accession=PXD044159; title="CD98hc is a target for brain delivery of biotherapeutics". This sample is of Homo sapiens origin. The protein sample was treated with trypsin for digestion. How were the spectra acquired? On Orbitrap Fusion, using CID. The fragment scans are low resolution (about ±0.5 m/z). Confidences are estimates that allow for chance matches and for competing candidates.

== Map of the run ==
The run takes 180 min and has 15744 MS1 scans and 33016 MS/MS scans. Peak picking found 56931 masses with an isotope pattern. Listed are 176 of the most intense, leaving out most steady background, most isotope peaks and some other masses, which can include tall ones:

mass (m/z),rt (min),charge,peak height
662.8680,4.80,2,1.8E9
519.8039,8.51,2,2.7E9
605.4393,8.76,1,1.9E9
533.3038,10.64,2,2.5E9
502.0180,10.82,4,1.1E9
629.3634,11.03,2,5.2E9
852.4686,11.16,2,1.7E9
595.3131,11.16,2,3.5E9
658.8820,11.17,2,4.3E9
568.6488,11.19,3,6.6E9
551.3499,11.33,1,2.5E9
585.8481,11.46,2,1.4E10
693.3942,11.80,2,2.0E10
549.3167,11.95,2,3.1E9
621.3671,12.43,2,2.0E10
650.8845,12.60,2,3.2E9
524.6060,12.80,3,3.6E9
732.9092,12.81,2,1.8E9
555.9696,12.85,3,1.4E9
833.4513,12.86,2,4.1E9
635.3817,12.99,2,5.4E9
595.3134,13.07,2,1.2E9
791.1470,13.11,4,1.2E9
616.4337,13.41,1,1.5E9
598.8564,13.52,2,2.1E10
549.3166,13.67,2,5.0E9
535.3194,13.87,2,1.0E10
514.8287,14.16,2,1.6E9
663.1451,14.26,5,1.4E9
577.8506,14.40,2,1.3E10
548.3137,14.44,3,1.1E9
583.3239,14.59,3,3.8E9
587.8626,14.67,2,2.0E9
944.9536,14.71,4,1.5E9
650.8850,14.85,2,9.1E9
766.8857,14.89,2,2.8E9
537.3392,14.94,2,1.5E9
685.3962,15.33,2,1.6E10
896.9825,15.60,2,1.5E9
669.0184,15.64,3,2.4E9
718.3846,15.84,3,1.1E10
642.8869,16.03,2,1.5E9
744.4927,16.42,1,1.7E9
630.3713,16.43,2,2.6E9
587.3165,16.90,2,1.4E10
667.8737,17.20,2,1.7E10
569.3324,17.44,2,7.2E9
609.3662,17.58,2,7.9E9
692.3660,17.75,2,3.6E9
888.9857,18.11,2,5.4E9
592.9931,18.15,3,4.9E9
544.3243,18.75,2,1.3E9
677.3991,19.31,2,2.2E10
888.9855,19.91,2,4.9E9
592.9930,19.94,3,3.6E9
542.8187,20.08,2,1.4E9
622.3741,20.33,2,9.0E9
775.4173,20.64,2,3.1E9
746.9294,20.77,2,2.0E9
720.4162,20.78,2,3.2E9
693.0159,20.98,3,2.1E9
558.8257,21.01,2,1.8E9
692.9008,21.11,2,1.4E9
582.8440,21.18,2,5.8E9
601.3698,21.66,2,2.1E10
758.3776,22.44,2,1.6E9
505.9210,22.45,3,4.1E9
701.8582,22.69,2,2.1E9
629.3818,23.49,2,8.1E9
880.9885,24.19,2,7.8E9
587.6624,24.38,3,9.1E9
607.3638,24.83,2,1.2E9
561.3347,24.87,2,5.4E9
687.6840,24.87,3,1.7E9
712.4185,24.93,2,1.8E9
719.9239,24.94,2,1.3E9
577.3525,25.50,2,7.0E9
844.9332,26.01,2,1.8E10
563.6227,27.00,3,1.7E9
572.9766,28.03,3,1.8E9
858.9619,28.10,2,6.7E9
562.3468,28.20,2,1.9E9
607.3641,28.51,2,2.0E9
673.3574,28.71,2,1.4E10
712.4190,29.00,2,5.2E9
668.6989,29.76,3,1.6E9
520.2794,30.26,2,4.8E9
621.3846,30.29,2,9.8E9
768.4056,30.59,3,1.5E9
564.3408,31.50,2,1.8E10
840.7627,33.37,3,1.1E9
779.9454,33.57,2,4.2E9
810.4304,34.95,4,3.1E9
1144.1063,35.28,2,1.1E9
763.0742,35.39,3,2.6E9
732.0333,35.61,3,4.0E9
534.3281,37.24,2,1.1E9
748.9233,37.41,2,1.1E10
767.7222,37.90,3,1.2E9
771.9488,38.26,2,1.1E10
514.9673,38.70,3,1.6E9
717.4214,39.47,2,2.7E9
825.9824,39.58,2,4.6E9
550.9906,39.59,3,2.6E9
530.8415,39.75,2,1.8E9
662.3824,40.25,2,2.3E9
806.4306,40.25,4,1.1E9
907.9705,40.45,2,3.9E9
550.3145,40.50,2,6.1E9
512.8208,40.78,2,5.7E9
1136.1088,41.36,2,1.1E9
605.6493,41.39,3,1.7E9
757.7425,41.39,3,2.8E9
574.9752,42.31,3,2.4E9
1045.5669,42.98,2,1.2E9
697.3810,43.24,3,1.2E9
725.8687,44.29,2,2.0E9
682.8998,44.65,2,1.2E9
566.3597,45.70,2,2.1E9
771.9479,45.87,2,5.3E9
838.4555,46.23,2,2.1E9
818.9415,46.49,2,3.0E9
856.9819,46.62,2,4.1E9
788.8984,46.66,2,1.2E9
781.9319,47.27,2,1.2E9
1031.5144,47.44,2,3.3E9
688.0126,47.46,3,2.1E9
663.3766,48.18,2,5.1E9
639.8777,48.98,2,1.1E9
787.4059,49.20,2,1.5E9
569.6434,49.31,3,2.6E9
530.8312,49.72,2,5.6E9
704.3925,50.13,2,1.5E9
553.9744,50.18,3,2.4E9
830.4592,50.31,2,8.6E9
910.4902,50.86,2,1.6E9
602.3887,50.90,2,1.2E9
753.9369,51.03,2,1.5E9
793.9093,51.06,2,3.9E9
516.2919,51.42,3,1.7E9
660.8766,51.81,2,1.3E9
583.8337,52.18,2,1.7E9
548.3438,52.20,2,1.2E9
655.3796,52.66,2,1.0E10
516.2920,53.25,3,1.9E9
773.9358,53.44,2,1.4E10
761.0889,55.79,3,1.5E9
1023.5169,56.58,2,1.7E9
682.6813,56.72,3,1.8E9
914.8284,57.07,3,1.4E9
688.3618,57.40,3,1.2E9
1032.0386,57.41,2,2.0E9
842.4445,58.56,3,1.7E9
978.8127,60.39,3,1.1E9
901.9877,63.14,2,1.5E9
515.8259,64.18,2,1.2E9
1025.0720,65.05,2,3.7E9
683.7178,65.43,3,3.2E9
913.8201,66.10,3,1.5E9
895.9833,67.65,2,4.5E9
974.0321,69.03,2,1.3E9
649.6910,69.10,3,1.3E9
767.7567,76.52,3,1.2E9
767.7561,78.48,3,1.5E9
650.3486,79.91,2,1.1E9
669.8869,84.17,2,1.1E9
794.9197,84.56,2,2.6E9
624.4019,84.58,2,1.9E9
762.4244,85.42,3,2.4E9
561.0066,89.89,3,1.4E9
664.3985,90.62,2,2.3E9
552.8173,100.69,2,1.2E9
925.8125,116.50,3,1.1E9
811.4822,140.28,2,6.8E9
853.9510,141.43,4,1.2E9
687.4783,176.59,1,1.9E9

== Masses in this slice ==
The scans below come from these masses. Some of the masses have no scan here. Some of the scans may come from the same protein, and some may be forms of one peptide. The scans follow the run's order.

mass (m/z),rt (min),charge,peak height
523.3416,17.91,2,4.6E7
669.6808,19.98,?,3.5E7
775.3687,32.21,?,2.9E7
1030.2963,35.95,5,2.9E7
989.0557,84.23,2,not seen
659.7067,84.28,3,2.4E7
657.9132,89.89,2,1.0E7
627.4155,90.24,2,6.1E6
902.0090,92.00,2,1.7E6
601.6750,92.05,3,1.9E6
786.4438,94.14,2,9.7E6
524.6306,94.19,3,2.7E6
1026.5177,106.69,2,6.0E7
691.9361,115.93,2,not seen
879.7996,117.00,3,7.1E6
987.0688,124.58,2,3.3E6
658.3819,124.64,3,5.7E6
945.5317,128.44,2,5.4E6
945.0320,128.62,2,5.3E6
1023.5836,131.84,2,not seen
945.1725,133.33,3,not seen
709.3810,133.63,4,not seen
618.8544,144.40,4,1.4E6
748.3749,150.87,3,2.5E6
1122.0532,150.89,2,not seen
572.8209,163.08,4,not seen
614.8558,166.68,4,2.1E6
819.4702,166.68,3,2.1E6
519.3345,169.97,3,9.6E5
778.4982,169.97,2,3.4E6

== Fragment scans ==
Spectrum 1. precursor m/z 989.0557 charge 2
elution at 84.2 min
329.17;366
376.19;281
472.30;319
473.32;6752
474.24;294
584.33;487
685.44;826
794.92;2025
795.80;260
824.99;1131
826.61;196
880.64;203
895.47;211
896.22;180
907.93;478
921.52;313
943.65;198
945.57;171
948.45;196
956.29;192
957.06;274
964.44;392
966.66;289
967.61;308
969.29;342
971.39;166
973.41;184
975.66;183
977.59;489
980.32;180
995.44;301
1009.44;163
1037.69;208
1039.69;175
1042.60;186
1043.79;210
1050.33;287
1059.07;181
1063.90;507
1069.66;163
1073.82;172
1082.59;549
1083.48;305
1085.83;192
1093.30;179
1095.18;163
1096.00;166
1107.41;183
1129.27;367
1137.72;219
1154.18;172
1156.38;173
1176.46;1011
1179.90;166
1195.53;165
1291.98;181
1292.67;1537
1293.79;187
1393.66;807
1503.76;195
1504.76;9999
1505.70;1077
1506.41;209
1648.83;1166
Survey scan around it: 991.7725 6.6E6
Assigned peaks:
376.19  y1 +K[TMT6plex]
473.32  y2 +P
685.44  y4 +PD
895.47  y6 +PI
1393.66  y11
1648.83  y14 +PSA
824.99  y14^2+
329.17  b1 +[TMT6plex]-V
584.33  b4 +PSA
995.44  b8
1082.59  b9 +S
1292.67  b11 +PI
1504.76  b13 +PD
964.44  y7-H2O
977.59  b8-H2O
474.24  y2 isotope
1083.48  b9 isotope
1293.79  b11 isotope
1505.70  b13 isotope
Proposed sequence: [TMT6plex]-VPSAPGQESPIPDPK[TMT6plex] [0.99]
Source protein: Microtubule-associated protein 1A (MAP1A, P78559)

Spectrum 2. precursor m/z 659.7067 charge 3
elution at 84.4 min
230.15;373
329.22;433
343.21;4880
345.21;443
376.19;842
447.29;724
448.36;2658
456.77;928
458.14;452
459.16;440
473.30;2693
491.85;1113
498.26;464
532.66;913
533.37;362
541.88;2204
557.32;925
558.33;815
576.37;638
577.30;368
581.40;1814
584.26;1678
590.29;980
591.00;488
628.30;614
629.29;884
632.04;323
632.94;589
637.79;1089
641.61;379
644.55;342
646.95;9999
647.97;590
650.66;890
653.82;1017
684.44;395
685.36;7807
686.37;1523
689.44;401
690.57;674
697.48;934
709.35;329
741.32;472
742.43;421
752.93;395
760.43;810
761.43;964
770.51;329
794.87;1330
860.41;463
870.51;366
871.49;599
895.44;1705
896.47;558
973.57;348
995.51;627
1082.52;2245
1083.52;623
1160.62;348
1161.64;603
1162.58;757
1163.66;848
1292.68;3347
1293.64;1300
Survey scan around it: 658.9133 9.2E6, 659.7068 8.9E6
Same neutral mass as scan 1, in a different charge state and at about the same time. The peaks in common include that scan's b4, b8, b9, b11, y1, y2, y4 and y6.
Assigned peaks:
376.19  y1 +K[TMT6plex]
473.30  y2 +P
685.36  y4 +PD
343.21  y4^2+
895.44  y6 +PI
448.36  y6^2+
491.85  y7^2+ +S
697.48  y11^2+
329.22  b1 +[TMT6plex]-V
584.26  b4 +PSA
995.51  b8
498.26  b8^2+
1082.52  b9 +S
541.88  b9^2+
590.29  b10^2+ +P
1292.68  b11 +I
646.95  b11^2+
752.93  b13^2+ +PD
532.66  b9-H2O^2+
1161.64  b10-H2O
1162.58  b10-NH3
581.40  b10-H2O^2+
637.79  b11-H2O^2+
653.82  parent-H2O^3+
686.37  y4 isotope
896.47  y6 isotope
1083.52  b9 isotope
1293.64  b11 isotope
Proposed sequence: [TMT6plex]-VPSAPGQESPIPDPK[TMT6plex] [0.99]
Source protein: Microtubule-associated protein 1A (MAP1A, P78559)

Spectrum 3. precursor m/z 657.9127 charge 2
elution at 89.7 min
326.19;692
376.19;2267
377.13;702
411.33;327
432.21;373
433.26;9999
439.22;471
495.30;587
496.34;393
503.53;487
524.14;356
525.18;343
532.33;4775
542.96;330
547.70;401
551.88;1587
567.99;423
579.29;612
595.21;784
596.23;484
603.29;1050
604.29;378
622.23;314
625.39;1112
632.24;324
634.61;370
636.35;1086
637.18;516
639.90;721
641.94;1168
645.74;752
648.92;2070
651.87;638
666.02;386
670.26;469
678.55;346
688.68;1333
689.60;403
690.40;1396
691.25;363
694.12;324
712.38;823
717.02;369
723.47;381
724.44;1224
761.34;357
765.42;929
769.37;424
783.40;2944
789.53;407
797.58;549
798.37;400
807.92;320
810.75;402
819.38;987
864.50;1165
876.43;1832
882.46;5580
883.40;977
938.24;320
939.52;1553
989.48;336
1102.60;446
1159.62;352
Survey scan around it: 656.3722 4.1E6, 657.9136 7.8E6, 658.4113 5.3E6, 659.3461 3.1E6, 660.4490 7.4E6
Assigned peaks:
376.19  y1 +K[TMT6plex]
433.26  y2 +G
532.33  y3 +V
603.29  y4 +A
690.40  y5 +S
819.38  y6 +E
876.43  y7 +G
989.48  y8 +L
495.30  y8^2+
1102.60  y9 +L
551.88  y9^2+
326.19  b3 +LVL
439.22  b4 +L
496.34  b5 +G
625.39  b6 +E
712.38  b7 +S
783.40  b8 +A
882.46  b9 +V
939.52  b10 +G
765.42  b8-H2O
864.50  b9-H2O
411.33  a4
648.92  parent-H2O^2+
377.13  y1 isotope
604.29  y4 isotope
691.25  y5 isotope
883.40  b9 isotope
Proposed sequence: LVLLGESAVGK[TMT6plex] [0.99]
Source protein: Ras-related protein Rab-5C (RAB5C, P51148) (or a close relative)

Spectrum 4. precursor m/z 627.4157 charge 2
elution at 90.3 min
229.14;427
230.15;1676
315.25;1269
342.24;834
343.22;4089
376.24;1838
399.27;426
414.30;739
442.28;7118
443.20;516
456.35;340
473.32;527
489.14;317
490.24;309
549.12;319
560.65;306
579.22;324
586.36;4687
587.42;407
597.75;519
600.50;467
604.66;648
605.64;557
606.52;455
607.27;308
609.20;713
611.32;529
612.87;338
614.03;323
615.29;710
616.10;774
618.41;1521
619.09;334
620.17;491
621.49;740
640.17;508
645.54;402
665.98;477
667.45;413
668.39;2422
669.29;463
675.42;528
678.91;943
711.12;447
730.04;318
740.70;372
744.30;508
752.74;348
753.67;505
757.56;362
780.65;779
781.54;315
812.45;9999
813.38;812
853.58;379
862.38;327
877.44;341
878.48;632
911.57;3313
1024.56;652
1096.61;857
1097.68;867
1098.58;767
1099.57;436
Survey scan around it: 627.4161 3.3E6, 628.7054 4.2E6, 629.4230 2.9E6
Assigned peaks:
376.24  y1 +K[TMT6plex]
586.36  y3 +PL
812.45  y5 +PE
911.57  y6 +V
343.22  b1 +[TMT6plex]-I
442.28  b2 +V
668.39  b4 +PE
878.48  b6 +PL
315.25  a1
414.30  a2
618.41  parent-H2O^2+
443.20  b2 isotope
587.42  y3 isotope
669.29  b4 isotope
813.38  y5 isotope
Proposed sequence: [TMT6plex]-IVPEPLK[TMT6plex] [0.90]
Source protein: Microtubule-associated protein 6 (MAP6, Q96JE9)

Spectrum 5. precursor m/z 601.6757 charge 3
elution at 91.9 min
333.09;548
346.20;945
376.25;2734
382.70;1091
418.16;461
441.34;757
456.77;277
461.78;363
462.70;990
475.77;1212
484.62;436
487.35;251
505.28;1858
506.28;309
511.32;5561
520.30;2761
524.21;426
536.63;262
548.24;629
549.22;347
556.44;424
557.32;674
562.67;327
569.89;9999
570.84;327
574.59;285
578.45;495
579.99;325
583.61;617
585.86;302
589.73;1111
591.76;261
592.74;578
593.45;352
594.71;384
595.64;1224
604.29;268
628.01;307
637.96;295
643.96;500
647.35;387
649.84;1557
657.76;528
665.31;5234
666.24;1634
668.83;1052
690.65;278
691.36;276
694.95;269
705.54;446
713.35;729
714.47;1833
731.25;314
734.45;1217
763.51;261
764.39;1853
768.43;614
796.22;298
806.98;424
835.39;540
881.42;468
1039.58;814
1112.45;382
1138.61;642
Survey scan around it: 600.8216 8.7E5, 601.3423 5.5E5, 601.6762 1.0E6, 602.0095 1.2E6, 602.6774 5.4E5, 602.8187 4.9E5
Assigned peaks:
376.25  y1 +K[TMT6plex]
505.28  y2 +E
665.31  y3 +C[Carbamidomethyl]
764.39  y4 +V
382.70  y4^2+
835.39  y5 +A
461.78  y6^2+ +S
768.43  b6
881.42  b7 +I
441.34  b7^2+
1039.58  b9 +SA
520.30  b9^2+
1138.61  b10 +V
569.89  b10^2+
649.84  b11^2+ +C[Carbamidomethyl]
714.47  b12^2+ +E
487.35  y2-H2O
647.35  y3-H2O
475.77  b8-H2O^2+
511.32  b9-H2O^2+
595.64  parent-H2O^3+
506.28  y2 isotope
666.24  y3 isotope
Proposed sequence: [TMT6plex]-GLAPAEISAVC[Carbamidomethyl]EK[TMT6plex] [0.99]
Source protein: Stimulator of interferon genes protein (STING1, Q86WV6)

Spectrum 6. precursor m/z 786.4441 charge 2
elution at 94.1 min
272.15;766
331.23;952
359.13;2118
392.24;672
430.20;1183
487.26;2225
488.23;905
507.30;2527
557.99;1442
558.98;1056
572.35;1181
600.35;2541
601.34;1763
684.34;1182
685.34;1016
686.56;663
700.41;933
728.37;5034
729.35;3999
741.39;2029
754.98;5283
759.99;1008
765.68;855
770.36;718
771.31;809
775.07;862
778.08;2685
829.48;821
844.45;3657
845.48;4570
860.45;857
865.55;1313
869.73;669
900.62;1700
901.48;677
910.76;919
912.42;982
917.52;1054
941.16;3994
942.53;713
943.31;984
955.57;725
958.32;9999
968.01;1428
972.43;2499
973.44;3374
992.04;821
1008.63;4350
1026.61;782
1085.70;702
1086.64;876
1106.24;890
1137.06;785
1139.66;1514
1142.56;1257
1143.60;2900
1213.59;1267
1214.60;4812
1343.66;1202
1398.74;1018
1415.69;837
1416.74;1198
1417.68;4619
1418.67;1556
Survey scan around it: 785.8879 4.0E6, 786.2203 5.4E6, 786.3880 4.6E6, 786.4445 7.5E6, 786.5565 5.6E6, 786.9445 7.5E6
Assigned peaks:
844.45  y7
972.43  y8 +Q
1085.70  y9 +I
1142.56  y10 +G
1213.59  y11 +A
359.13  b1 +[TMT6plex]-E
430.20  b2 +A
487.26  b3 +G
600.35  b4 +I
728.37  b5 +Q
912.42  b7 +PS
955.57  y8-NH3
331.23  a1
572.35  a4
700.41  a5
488.23  b3 isotope
Proposed sequence: [TMT6plex]-EAGIQPSLLC[Carbamidomethyl]VR [0.99]
Source protein: Melanotransferrin (MELTF, P08582)

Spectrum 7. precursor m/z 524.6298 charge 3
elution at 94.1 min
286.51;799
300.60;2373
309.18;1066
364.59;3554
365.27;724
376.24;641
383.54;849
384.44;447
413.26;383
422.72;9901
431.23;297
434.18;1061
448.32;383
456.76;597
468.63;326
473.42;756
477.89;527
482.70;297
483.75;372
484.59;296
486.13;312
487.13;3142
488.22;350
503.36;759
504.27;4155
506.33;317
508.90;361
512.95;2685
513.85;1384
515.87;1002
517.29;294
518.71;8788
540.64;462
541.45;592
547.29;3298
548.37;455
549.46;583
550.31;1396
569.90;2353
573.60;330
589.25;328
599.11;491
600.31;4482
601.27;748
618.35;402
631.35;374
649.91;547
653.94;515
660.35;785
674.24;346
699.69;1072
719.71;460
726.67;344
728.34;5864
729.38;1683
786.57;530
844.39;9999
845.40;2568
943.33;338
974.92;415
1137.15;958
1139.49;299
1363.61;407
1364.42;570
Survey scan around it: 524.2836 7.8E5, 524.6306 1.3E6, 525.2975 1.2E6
The same neutral mass as scan 6, in a different charge state and at about the same time. Shared peaks include scan 6's b4, b5 and y7.
Assigned peaks:
434.18  y3 +C[Carbamidomethyl]VR
547.29  y4 +L
660.35  y5 +L
844.39  y7 +PS
422.72  y7^2+
600.31  b4
300.60  b4^2+
728.34  b5 +Q
456.76  b7^2+ +PS
569.90  b9^2+ +LL
649.91  b10^2+ +C[Carbamidomethyl]
699.69  b11^2+ +V
504.27  b8-H2O^2+
487.13  b3 or y8^2+
518.71  parent-H2O^3+
548.37  y4 isotope
601.27  b4 isotope
729.38  b5 isotope
845.40  y7 isotope
Proposed sequence: [TMT6plex]-EAGIQPSLLC[Carbamidomethyl]VR [0.99]
Source protein: Melanotransferrin (MELTF, P08582)

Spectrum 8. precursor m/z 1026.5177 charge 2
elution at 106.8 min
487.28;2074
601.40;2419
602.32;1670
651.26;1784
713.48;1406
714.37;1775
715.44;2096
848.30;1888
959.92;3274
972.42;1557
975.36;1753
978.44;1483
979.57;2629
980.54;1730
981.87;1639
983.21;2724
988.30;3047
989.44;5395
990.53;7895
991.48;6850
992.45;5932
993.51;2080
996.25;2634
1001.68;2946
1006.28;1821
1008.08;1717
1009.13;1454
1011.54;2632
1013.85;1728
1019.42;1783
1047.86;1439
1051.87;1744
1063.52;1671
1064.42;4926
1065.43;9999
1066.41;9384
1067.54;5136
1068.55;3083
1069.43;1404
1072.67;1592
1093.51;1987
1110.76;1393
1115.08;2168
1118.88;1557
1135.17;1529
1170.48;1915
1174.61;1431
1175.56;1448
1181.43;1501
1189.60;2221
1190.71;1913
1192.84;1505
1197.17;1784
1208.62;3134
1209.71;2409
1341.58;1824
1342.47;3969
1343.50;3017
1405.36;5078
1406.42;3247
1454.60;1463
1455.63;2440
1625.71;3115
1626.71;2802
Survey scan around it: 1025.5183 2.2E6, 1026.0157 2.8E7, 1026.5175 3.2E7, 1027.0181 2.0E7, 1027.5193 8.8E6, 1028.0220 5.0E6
Assigned peaks: none
Proposed sequence: unassigned

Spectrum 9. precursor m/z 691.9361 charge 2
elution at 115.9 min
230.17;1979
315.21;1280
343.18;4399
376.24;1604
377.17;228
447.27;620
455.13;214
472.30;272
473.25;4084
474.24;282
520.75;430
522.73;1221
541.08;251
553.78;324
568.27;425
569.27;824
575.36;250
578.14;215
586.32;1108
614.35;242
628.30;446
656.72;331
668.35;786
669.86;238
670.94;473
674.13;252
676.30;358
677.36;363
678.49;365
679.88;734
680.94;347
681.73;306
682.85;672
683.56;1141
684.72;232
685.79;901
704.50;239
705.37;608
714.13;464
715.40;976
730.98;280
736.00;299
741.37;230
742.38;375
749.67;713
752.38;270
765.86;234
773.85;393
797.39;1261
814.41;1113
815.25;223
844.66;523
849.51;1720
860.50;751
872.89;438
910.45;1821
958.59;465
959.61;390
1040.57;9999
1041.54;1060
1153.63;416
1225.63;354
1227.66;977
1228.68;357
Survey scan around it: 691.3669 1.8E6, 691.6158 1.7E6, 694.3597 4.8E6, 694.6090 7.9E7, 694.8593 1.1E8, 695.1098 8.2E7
Assigned peaks:
376.24  y1 +K[TMT6plex]
473.25  y2 +P
586.32  y3 +L
715.40  y4 +E
814.41  y5 +V
472.30  y6^2+ +E
1040.57  y7 +P
520.75  y7^2+
343.18  b1 +[TMT6plex]-L
569.27  b3 +PE
668.35  b4 +V
797.39  b5 +E
910.45  b6 +L
568.27  y3-H2O
315.21  a1
682.85  parent-H2O^2+
377.17  y1 isotope
474.24  y2 isotope
815.25  y5 isotope
1041.54  y7 isotope
Proposed sequence: [TMT6plex]-LPEVELPK[TMT6plex] [0.99]
Source protein: Periaxin (PRX, Q9BXM0)

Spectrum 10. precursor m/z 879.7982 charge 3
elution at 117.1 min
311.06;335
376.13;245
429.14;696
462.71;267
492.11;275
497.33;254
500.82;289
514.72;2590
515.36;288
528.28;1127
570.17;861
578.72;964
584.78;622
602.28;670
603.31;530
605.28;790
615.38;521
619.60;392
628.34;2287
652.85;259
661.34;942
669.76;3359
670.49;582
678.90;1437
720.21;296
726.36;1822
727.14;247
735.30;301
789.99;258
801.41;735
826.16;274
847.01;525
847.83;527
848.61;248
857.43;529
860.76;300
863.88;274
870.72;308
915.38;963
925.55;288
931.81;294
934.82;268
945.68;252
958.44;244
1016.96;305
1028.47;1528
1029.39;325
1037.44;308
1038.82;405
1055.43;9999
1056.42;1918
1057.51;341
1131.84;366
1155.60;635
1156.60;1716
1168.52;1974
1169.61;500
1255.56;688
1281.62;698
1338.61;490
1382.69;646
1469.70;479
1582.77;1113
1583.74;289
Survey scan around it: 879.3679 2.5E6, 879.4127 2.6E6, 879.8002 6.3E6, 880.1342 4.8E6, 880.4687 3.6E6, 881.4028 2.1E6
Assigned peaks:
605.28  y5
720.21  y6 +D
857.43  y7 +H
958.44  y8 +T
1055.43  y9 +P
528.28  y9^2+
1168.52  y10 +I
584.78  y10^2+
1281.62  y11 +L
1382.69  y12 +T
615.38  b3 +[TMT6plex]-AQW
801.41  b5 +GE
915.38  b6 +N
1028.47  b7 +L
514.72  b7^2+
1156.60  b8 +Q
578.72  b8^2+
1255.56  b9 +V
628.34  b9^2+
678.90  b10^2+ +T
1469.70  b11 +L
735.30  b11^2+
1582.77  b12 +I
1016.96  b16^2+
1037.44  y9-H2O
1338.61  b10-H2O
669.76  b10-H2O^2+
726.36  b11-H2O^2+
1029.39  b7 isotope
1056.42  y9 isotope
1169.61  y10 isotope
1583.74  b12 isotope
Proposed sequence: [TMT6plex]-AQWGENLQVTLIPTHDTEVTR [0.99]
Source protein: Microtubule-associated protein 1A (MAP1A, P78559)

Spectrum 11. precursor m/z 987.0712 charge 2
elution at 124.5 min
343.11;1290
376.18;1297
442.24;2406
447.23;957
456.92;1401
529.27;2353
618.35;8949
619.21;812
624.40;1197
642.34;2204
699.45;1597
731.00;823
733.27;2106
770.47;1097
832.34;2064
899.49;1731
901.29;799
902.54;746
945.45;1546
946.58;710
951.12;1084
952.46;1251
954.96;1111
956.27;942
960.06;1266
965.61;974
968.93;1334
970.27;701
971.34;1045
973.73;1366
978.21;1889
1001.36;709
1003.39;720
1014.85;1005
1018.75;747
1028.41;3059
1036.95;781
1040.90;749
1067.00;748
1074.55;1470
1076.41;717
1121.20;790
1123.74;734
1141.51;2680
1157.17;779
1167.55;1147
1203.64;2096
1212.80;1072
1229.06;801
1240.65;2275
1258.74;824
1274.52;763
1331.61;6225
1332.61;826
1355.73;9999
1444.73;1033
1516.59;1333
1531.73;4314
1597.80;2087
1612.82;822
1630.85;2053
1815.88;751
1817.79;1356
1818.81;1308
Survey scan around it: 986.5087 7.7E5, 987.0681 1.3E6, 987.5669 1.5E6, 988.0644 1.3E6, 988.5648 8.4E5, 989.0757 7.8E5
Assigned peaks:
376.18  y1 +K[TMT6plex]
447.23  y2 +A
618.35  y4 +GN
733.27  y5 +D
832.34  y6 +V
945.45  y7 +I
1074.55  y8 +E
1203.64  y9 +E
1274.52  y10 +A
1331.61  y11 +G
1444.73  y12 +I
1531.73  y13 +S
1630.85  y14 +V
343.11  b1 +[TMT6plex]-L
442.24  b2 +V
529.27  b3 +S
642.34  b4 +I
699.45  b5 +G
770.47  b6 +A
899.49  b7 +E
1028.41  b8 +E
1141.51  b9 +I
1240.65  b10 +V
1355.73  b11 +D
1597.80  b14 +GNA
1612.82  y14-H2O
624.40  b4-H2O
1123.74  b9-H2O
978.21  parent-H2O^2+
619.21  y4 isotope
946.58  y7 isotope
1332.61  y11 isotope
Proposed sequence: [TMT6plex]-LVSIGAEEIVDGNAK[TMT6plex] [0.99]
Source protein: Alpha-actinin-4 (ACTN4, O43707)

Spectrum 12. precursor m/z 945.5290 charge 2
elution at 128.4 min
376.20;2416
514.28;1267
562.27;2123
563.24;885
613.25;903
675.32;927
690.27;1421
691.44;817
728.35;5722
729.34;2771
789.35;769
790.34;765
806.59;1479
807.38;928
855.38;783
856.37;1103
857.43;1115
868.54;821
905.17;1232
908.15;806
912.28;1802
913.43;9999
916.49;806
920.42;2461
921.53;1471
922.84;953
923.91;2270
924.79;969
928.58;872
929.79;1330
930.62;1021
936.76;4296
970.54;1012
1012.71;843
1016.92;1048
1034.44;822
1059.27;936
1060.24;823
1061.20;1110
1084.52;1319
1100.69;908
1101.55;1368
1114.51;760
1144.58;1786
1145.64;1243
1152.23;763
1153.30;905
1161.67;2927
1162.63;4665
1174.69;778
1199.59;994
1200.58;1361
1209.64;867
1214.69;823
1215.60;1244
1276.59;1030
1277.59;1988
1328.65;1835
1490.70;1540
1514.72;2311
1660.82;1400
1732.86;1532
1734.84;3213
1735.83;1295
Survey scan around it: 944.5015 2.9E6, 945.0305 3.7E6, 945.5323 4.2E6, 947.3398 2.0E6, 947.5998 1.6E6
Assigned peaks:
376.20  y1 +K[TMT6plex]
562.27  y3 +GE
675.32  y4 +L
1034.44  y7 +LN[Deamidated]M
1162.63  y8 +Q
1277.59  y9 +D
1490.70  y11 +NV
514.28  b3 +[TMT6plex]-GLN
613.25  b4 +V
728.35  b5 +D
856.37  b6 +Q
1084.52  b8 +LN[Deamidated]
1215.60  b9 +M
1328.65  b10 +L
1514.72  b12 +GE
789.35  y5-NH3
1144.58  y8-H2O
936.76  parent-H2O^2+
563.24  y3 isotope
729.34  b5 isotope
1145.64  y8-H2O isotope
Proposed sequence: [TMT6plex]-GLNVDQLN[Deamidated]MLGEK[TMT6plex] [0.50]; or [TMT6plex]-GLNVDQ[Deamidated]LNMLGEK[TMT6plex] [0.45]
Source protein: Signal transducer and activator of transcription 1-alpha/beta (STAT1, P42224)

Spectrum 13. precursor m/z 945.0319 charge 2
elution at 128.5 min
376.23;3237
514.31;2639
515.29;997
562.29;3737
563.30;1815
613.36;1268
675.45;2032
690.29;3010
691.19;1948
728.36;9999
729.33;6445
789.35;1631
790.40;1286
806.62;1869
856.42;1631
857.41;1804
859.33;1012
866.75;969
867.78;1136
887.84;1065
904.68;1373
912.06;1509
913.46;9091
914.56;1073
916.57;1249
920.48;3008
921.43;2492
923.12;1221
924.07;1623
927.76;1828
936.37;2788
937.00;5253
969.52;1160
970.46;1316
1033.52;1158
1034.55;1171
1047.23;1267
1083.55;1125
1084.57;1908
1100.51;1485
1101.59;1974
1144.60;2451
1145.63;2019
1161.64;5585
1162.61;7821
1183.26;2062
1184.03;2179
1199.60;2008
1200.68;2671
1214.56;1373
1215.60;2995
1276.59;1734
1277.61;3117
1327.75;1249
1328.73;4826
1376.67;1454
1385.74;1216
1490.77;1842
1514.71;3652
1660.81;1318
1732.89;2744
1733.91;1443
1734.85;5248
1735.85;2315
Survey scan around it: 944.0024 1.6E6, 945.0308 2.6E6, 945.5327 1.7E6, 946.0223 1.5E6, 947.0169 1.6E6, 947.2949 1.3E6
Assigned peaks:
376.23  y1 +K[TMT6plex]
562.29  y3 +GE
675.45  y4 +L
920.48  y6 +NM
1033.52  y7 +L
1161.64  y8 +Q
1276.59  y9 +D
514.31  b3 +[TMT6plex]-GLN
613.36  b4 +V
728.36  b5 +D
856.42  b6 +Q
969.52  b7 +L
1083.55  b8 +N
1214.56  b9 +M
1327.75  b10 +L
789.35  y5-NH3
1144.60  y8-NH3
937.00  parent-NH3^2+
515.29  b3 isotope
563.30  y3 isotope
1145.63  y8-NH3 isotope
Proposed sequence: [TMT6plex]-GLNVDQLNMLGEK[TMT6plex] [0.99]
Source protein: Signal transducer and activator of transcription 1-alpha/beta (STAT1, P42224)

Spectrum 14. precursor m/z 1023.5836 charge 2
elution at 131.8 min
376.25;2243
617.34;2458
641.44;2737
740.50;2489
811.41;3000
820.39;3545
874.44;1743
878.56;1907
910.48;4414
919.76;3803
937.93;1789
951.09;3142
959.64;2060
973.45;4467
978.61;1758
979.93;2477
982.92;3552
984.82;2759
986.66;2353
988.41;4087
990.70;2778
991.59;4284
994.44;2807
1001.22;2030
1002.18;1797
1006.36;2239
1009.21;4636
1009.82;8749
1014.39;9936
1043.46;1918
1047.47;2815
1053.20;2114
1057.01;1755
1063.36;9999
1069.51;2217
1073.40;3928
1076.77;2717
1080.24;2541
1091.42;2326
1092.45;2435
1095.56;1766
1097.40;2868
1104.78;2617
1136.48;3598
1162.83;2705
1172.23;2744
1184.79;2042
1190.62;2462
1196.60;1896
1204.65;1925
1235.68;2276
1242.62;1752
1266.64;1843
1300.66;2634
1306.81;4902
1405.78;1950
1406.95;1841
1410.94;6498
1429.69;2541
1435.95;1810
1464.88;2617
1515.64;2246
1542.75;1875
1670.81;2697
Assigned peaks:
376.25  y1 +K[TMT6plex]
617.34  y3 +LQ
874.44  y5 +QE
973.45  y6 +V
1136.48  y7 +Y
1235.68  y8 +V
1306.81  y9 +A
1405.78  y10 +V
641.44  b4
740.50  b5 +V
811.41  b6 +A
910.48  b7 +V
1073.40  b8 +Y
1300.66  b10 +VQ
1429.69  b11 +E
1542.75  b12 +L
1670.81  b13 +Q
1014.39  parent-H2O^2+
1406.95  y10 isotope
Proposed sequence: [TMT6plex]-GPQEVAVYVQELQK[TMT6plex] [0.99]
Source protein: Early endosome antigen 1 (EEA1, Q15075)

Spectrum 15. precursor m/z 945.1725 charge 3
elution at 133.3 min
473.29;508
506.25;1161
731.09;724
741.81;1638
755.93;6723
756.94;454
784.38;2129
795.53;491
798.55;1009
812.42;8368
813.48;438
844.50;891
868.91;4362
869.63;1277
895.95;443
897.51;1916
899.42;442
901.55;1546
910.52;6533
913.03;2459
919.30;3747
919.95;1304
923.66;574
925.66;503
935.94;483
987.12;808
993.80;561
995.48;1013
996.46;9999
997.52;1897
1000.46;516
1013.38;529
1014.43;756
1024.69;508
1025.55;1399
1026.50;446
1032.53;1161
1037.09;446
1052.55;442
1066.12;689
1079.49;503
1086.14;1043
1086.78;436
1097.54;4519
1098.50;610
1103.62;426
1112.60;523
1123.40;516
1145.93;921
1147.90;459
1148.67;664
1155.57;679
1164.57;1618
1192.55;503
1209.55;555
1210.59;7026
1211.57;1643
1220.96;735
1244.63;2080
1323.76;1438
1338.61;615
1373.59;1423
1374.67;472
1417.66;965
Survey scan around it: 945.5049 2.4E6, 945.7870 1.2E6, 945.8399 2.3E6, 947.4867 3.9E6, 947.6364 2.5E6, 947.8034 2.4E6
Assigned peaks:
784.38  y5
899.42  y6 +D
996.46  y7 +P
1097.54  y8 +T
1210.59  y9 +L
1323.76  y10 +I
731.09  y11^2+ +H
795.53  y12^2+ +E
901.55  y14^2+ +PD
995.48  y16^2+ +TS
1164.57  y20^2+
506.25  b2 +[TMT6plex]-YL
844.50  b6
1032.53  b8 +TS
1244.63  b10 +PD
1373.59  b11 +E
755.93  b12^2+ +H
812.42  b13^2+ +I
868.91  b14^2+ +L
919.30  b15^2+ +T
1025.55  b17^2+ +PD
1079.49  y8-H2O
1192.55  y9-H2O
935.94  y15-H2O^2+
1155.57  y20-H2O^2+
1014.43  b8-H2O
910.52  b15-H2O^2+
1103.62  b19-H2O^2+
997.52  y7 isotope
1098.50  y8 isotope
1211.57  y9 isotope
1374.67  b11 isotope
Proposed sequence: [TMT6plex]-YLPGAITSPDEHILTPDSSFSK[TMT6plex] [0.99]
Source protein: Microtubule-associated protein 1A (MAP1A, P78559)

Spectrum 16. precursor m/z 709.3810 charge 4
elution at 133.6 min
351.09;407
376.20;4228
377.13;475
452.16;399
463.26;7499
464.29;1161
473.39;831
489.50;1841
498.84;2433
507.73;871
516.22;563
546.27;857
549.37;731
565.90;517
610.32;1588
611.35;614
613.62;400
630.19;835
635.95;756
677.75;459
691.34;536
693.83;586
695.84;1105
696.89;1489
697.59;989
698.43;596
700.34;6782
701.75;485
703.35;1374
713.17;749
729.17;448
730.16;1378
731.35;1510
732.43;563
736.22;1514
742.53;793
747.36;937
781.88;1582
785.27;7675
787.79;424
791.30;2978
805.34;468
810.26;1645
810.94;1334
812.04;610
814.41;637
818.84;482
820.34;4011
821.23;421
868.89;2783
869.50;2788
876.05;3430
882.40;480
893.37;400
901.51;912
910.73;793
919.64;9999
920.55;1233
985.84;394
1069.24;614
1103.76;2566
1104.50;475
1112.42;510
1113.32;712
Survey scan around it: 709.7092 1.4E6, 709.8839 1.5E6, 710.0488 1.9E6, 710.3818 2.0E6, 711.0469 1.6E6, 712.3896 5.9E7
Assigned peaks:
376.20  y1 +K[TMT6plex]
463.26  y2 +S
610.32  y3 +F
697.59  y4 +S
498.84  y7^2+ +PDS
549.37  y8^2+ +T
901.51  y14^2+
731.35  b5
473.39  b7^2+ +IT
868.89  b14^2+
919.64  b15^2+ +T
1069.24  b18^2+ +PDS
882.40  y6-NH3
1103.76  b19-H2O^2+
703.35  a5
377.13  y1 isotope
464.29  y2 isotope
611.35  y3 isotope
732.43  b5 isotope
Proposed sequence: [TMT6plex]-YLPGAITSPDEHILTPDSSFSK[TMT6plex] isolated at M+1 [0.99]
Source protein: Microtubule-associated protein 1A (MAP1A, P78559)

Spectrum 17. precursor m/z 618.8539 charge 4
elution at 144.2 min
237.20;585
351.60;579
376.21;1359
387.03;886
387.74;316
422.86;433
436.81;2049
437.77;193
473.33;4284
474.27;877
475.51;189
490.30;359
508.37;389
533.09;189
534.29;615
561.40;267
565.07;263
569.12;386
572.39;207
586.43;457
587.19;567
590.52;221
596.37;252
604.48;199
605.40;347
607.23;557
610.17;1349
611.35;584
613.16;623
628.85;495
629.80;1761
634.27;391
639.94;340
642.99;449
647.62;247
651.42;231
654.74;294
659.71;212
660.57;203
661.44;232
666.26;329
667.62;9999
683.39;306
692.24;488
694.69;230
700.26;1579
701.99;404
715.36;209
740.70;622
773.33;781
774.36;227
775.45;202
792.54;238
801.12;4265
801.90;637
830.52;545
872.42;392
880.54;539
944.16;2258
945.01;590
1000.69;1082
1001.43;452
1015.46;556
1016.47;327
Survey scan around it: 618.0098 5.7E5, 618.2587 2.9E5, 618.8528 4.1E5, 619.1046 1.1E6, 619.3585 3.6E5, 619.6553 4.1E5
Assigned peaks:
376.21  y1 +K[TMT6plex]
473.33  y2 +P
586.43  y3 +L
801.12  y12^2+
773.33  b5
387.03  b5^2+
872.42  b6 +V
436.81  b6^2+
830.52  b13^2+
944.16  b15^2+ +VQ
1000.69  b16^2+ +L
474.27  y2 isotope
774.36  b5 isotope
Proposed sequence: [TMT6plex]-VPEM[Oxidation]AVPDVHLPEVQLPK[TMT6plex] [0.99]
Source protein: Periaxin (PRX, Q9BXM0)

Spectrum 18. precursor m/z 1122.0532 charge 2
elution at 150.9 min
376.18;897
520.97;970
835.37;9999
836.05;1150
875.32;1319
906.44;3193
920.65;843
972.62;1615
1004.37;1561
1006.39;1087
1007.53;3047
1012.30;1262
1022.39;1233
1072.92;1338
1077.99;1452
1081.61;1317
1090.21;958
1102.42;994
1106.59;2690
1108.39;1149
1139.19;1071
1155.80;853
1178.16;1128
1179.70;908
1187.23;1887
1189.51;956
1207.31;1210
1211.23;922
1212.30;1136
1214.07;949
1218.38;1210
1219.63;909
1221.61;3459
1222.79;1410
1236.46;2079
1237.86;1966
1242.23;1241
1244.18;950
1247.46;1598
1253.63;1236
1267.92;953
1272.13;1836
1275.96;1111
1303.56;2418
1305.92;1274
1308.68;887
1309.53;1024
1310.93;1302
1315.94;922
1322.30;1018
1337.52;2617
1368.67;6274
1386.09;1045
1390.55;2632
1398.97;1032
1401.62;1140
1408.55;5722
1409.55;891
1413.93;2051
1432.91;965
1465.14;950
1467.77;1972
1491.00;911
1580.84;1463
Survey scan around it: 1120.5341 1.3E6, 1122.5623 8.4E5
Assigned peaks:
376.18  y1 +K[TMT6plex]
835.37  y5
906.44  y6 +A
1007.53  y7 +T
1106.59  y8 +V
1221.61  y9 +D
1368.67  y10 +F
1467.77  y11 +V
1580.84  y12 +L
920.65  y14^2+ +C[Carbamidomethyl]V
875.32  b8
1022.39  b9 +F
1236.46  b11 +DV
1337.52  b12 +T
1408.55  b13 +A
1004.37  b9-H2O
1218.38  b11-H2O
1390.55  b13-H2O
1309.53  a12
1222.79  y9 isotope
1409.55  b13 isotope
Proposed sequence: GADC[Carbamidomethyl]C[Carbamidomethyl]VLVFDVTAPNTFK[TMT6plex] [0.99]
Source protein: Ras-related protein Rab-7a (RAB7A, P51149)

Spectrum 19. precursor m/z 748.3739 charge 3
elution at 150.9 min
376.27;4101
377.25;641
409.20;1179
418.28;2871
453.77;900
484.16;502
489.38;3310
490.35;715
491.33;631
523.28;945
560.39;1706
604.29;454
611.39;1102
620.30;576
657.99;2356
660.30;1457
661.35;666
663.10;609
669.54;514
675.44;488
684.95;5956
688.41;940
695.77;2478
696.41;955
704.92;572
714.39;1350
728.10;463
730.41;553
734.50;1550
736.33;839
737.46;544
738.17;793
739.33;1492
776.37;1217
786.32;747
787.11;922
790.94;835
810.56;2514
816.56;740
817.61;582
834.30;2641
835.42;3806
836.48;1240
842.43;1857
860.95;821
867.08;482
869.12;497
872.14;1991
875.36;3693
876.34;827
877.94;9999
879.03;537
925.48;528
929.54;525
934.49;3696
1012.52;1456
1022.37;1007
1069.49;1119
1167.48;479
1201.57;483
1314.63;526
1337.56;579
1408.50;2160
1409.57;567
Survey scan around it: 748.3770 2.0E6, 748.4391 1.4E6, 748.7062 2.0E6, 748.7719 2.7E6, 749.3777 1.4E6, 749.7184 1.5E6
The same neutral mass as scan 18, in a different charge state and at about the same time. The peaks in common include scan 18's b8, b9, b12, b13, y1 and y5.
Assigned peaks:
376.27  y1 +K[TMT6plex]
523.28  y2 +F
835.42  y5 +PNT
418.28  y5^2+
453.77  y6^2+ +A
611.39  y9^2+ +DVT
684.95  y10^2+ +F
734.50  y11^2+ +V
790.94  y12^2+ +L
663.10  b6
776.37  b7 +L
875.36  b8 +V
1022.37  b9 +F
1337.56  b12 +DVT
669.54  b12^2+
1408.50  b13 +A
704.92  b13^2+
810.56  b15^2+ +PN
860.95  b16^2+ +T
934.49  b17^2+ +F
560.39  b10-H2O^2+
660.30  b12-H2O^2+
695.77  b13-H2O^2+
925.48  b17-H2O^2+
377.25  y1 isotope
836.48  y5 isotope
876.34  b8 isotope
1409.57  b13 isotope
Proposed sequence: GADC[Carbamidomethyl]C[Carbamidomethyl]VLVFDVTAPNTFK[TMT6plex] [0.99]
Source protein: Ras-related protein Rab-7a (RAB7A, P51149)

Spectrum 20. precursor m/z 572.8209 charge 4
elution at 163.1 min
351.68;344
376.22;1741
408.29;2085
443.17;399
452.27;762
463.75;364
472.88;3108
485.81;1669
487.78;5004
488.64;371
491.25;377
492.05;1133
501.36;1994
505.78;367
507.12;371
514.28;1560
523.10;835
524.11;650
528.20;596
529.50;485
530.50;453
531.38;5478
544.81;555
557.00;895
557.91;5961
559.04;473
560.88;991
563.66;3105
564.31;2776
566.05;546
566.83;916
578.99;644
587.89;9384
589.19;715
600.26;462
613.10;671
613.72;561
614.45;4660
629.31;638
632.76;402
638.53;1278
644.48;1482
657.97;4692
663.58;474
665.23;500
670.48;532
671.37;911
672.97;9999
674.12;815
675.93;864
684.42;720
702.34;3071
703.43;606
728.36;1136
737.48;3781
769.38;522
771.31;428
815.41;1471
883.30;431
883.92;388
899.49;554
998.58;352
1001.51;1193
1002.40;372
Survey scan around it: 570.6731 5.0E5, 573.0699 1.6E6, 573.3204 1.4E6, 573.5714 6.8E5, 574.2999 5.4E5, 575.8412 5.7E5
Assigned peaks:
376.22  y1 +K[TMT6plex]
523.10  y2 +F
487.78  y6^2+
531.38  y7^2+ +S
587.89  y8^2+ +I
644.48  y9^2+ +L
672.97  y10^2+ +G
737.48  y11^2+ +E
492.05  y11^3+
702.34  b4
815.41  b5 +I
408.29  b5^2+
472.88  b6^2+ +E
1001.51  b7 +G
501.36  b7^2+
557.91  b8^2+ +L
614.45  b9^2+ +I
657.97  b10^2+ +S
728.36  y11-H2O^2+
703.43  b4 isotope
1002.40  b7 isotope
Proposed sequence: [TMT6plex]-TIEEIEGLISAHDQFK[TMT6plex] [0.99]
Source protein: Alpha-actinin-4 (ACTN4, O43707)

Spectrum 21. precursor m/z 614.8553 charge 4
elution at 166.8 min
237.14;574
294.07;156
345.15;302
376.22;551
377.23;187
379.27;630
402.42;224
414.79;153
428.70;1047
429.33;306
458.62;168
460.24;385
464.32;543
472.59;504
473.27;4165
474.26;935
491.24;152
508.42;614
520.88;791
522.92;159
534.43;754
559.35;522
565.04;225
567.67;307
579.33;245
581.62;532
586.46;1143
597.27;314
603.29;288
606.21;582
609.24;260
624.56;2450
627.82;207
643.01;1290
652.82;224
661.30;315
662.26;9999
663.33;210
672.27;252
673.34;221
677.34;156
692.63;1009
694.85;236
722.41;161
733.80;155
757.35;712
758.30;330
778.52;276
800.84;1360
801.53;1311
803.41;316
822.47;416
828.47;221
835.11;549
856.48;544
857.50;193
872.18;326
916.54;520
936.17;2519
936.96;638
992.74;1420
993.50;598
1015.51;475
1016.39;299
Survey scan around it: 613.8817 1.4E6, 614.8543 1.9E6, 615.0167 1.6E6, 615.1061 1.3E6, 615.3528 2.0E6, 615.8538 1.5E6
Against scan 17, the neutral mass is about 15.99 Da lighter. Recurring here: that scan's y1, y2, y3 and y12^2+. Moved by the same mass, divided by the ion's charge: scan 17's b5 to 757.35, b6 to 856.48, b6^2+ to 428.70, b13^2+ to 822.47, b15^2+ to 936.17.
Assigned peaks:
376.22  y1 +K[TMT6plex]
473.27  y2 +P
237.14  y2^2+
586.46  y3 +L
694.85  y10^2+
800.84  y12^2+ +PD
757.35  b5
856.48  b6 +V
428.70  b6^2+
652.82  b10^2+
822.47  b13^2+ +LPE
936.17  b15^2+ +VQ
992.74  b16^2+ +L
828.47  a6
377.23  y1 isotope
474.26  y2 isotope
758.30  b5 isotope
857.50  b6 isotope
Proposed sequence: [TMT6plex]-VPEMAVPDVHLPEVQLPK[TMT6plex] [0.99]
Source protein: Periaxin (PRX, Q9BXM0)

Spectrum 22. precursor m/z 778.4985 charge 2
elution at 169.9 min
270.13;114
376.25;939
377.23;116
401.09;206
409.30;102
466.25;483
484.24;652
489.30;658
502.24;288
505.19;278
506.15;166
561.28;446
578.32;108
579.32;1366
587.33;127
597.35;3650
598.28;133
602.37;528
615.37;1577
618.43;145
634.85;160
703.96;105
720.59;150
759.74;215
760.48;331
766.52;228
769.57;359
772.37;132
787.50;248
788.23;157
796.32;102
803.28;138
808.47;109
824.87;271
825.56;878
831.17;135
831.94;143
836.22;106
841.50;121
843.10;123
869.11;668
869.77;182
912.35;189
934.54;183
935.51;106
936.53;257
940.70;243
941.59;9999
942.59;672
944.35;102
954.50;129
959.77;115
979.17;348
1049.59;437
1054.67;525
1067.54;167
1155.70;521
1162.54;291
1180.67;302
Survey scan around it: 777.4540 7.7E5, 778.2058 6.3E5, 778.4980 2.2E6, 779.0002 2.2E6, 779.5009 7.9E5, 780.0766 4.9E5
Assigned peaks:
376.25  y1 +K[TMT6plex]
489.30  y2 +I
602.37  y3 +I
941.59  y6 +PEI
1054.67  y7 +I
1155.70  y8 +T
401.09  b4
502.24  b5 +T
615.37  b6 +I
1180.67  b11
484.24  b5-H2O
597.35  b6-H2O
936.53  b9-H2O
1049.59  b10-H2O
1162.54  b11-H2O
769.57  parent-H2O^2+
377.23  y1 isotope
598.28  b6-H2O isotope
942.59  y6 isotope
Proposed sequence: STVLTIPEIIIK[TMT6plex] [0.99]
Source protein: Coagulation factor XIII A chain (F13A1, P00488)

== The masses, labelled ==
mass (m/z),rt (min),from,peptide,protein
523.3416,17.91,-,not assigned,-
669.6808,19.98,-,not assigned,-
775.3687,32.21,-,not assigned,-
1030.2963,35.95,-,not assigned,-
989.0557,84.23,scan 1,[TMT6plex]-VPSAPGQESPIPDPK[TMT6plex],MAP1A
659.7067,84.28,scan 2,[TMT6plex]-VPSAPGQESPIPDPK[TMT6plex],MAP1A
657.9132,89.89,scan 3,LVLLGESAVGK[TMT6plex],RAB5C (or a close relative)
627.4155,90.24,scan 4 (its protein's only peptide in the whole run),[TMT6plex]-IVPEPLK[TMT6plex],MAP6 (rests on one peptide)
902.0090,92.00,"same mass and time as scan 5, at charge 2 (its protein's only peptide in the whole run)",[TMT6plex]-GLAPAEISAVC[Carbamidomethyl]EK[TMT6plex],STING1 (rests on one peptide)
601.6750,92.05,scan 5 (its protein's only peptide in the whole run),[TMT6plex]-GLAPAEISAVC[Carbamidomethyl]EK[TMT6plex],STING1 (rests on one peptide)
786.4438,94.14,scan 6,[TMT6plex]-EAGIQPSLLC[Carbamidomethyl]VR,MELTF
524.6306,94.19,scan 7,[TMT6plex]-EAGIQPSLLC[Carbamidomethyl]VR,MELTF
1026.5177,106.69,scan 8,not assigned,-
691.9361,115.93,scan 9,[TMT6plex]-LPEVELPK[TMT6plex],PRX
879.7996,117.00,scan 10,[TMT6plex]-AQWGENLQVTLIPTHDTEVTR,MAP1A
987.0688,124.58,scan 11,[TMT6plex]-LVSIGAEEIVDGNAK[TMT6plex],ACTN4
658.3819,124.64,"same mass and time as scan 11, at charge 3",[TMT6plex]-LVSIGAEEIVDGNAK[TMT6plex],ACTN4
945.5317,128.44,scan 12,[TMT6plex]-GLNVDQLN[Deamidated]MLGEK[TMT6plex] (site uncertain),STAT1
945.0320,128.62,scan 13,[TMT6plex]-GLNVDQLNMLGEK[TMT6plex],STAT1
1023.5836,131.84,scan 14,[TMT6plex]-GPQEVAVYVQELQK[TMT6plex],EEA1
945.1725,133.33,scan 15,[TMT6plex]-YLPGAITSPDEHILTPDSSFSK[TMT6plex],MAP1A
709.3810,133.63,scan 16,[TMT6plex]-YLPGAITSPDEHILTPDSSFSK[TMT6plex] isolated at M+1,MAP1A
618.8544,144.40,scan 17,[TMT6plex]-VPEM[Oxidation]AVPDVHLPEVQLPK[TMT6plex],PRX
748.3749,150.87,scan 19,GADC[Carbamidomethyl]C[Carbamidomethyl]VLVFDVTAPNTFK[TMT6plex],RAB7A
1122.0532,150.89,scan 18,GADC[Carbamidomethyl]C[Carbamidomethyl]VLVFDVTAPNTFK[TMT6plex],RAB7A
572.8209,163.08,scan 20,[TMT6plex]-TIEEIEGLISAHDQFK[TMT6plex],ACTN4
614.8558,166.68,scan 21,[TMT6plex]-VPEMAVPDVHLPEVQLPK[TMT6plex],PRX
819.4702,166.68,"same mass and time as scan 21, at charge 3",[TMT6plex]-VPEMAVPDVHLPEVQLPK[TMT6plex],PRX
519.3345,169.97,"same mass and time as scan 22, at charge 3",STVLTIPEIIIK[TMT6plex],F13A1
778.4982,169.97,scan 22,STVLTIPEIIIK[TMT6plex],F13A1

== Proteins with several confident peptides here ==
- Scans 1, 2, 10, 15 and 16: 3 peptides of Microtubule-associated protein 1A (MAP1A, P78559). These scans cover residues 1304-1325, 1810-1824 and 2745-2765 of its 2803 residues.
- Scans 9, 17 and 21: 2 peptides of Periaxin (PRX, Q9BXM0). These scans cover residues 465-472 and 608-625 of its 1461 residues.
- Scans 11 and 20: 2 peptides of Alpha-actinin-4 (ACTN4, O43707). These scans cover residues 126-140 and 559-574 of its 911 residues.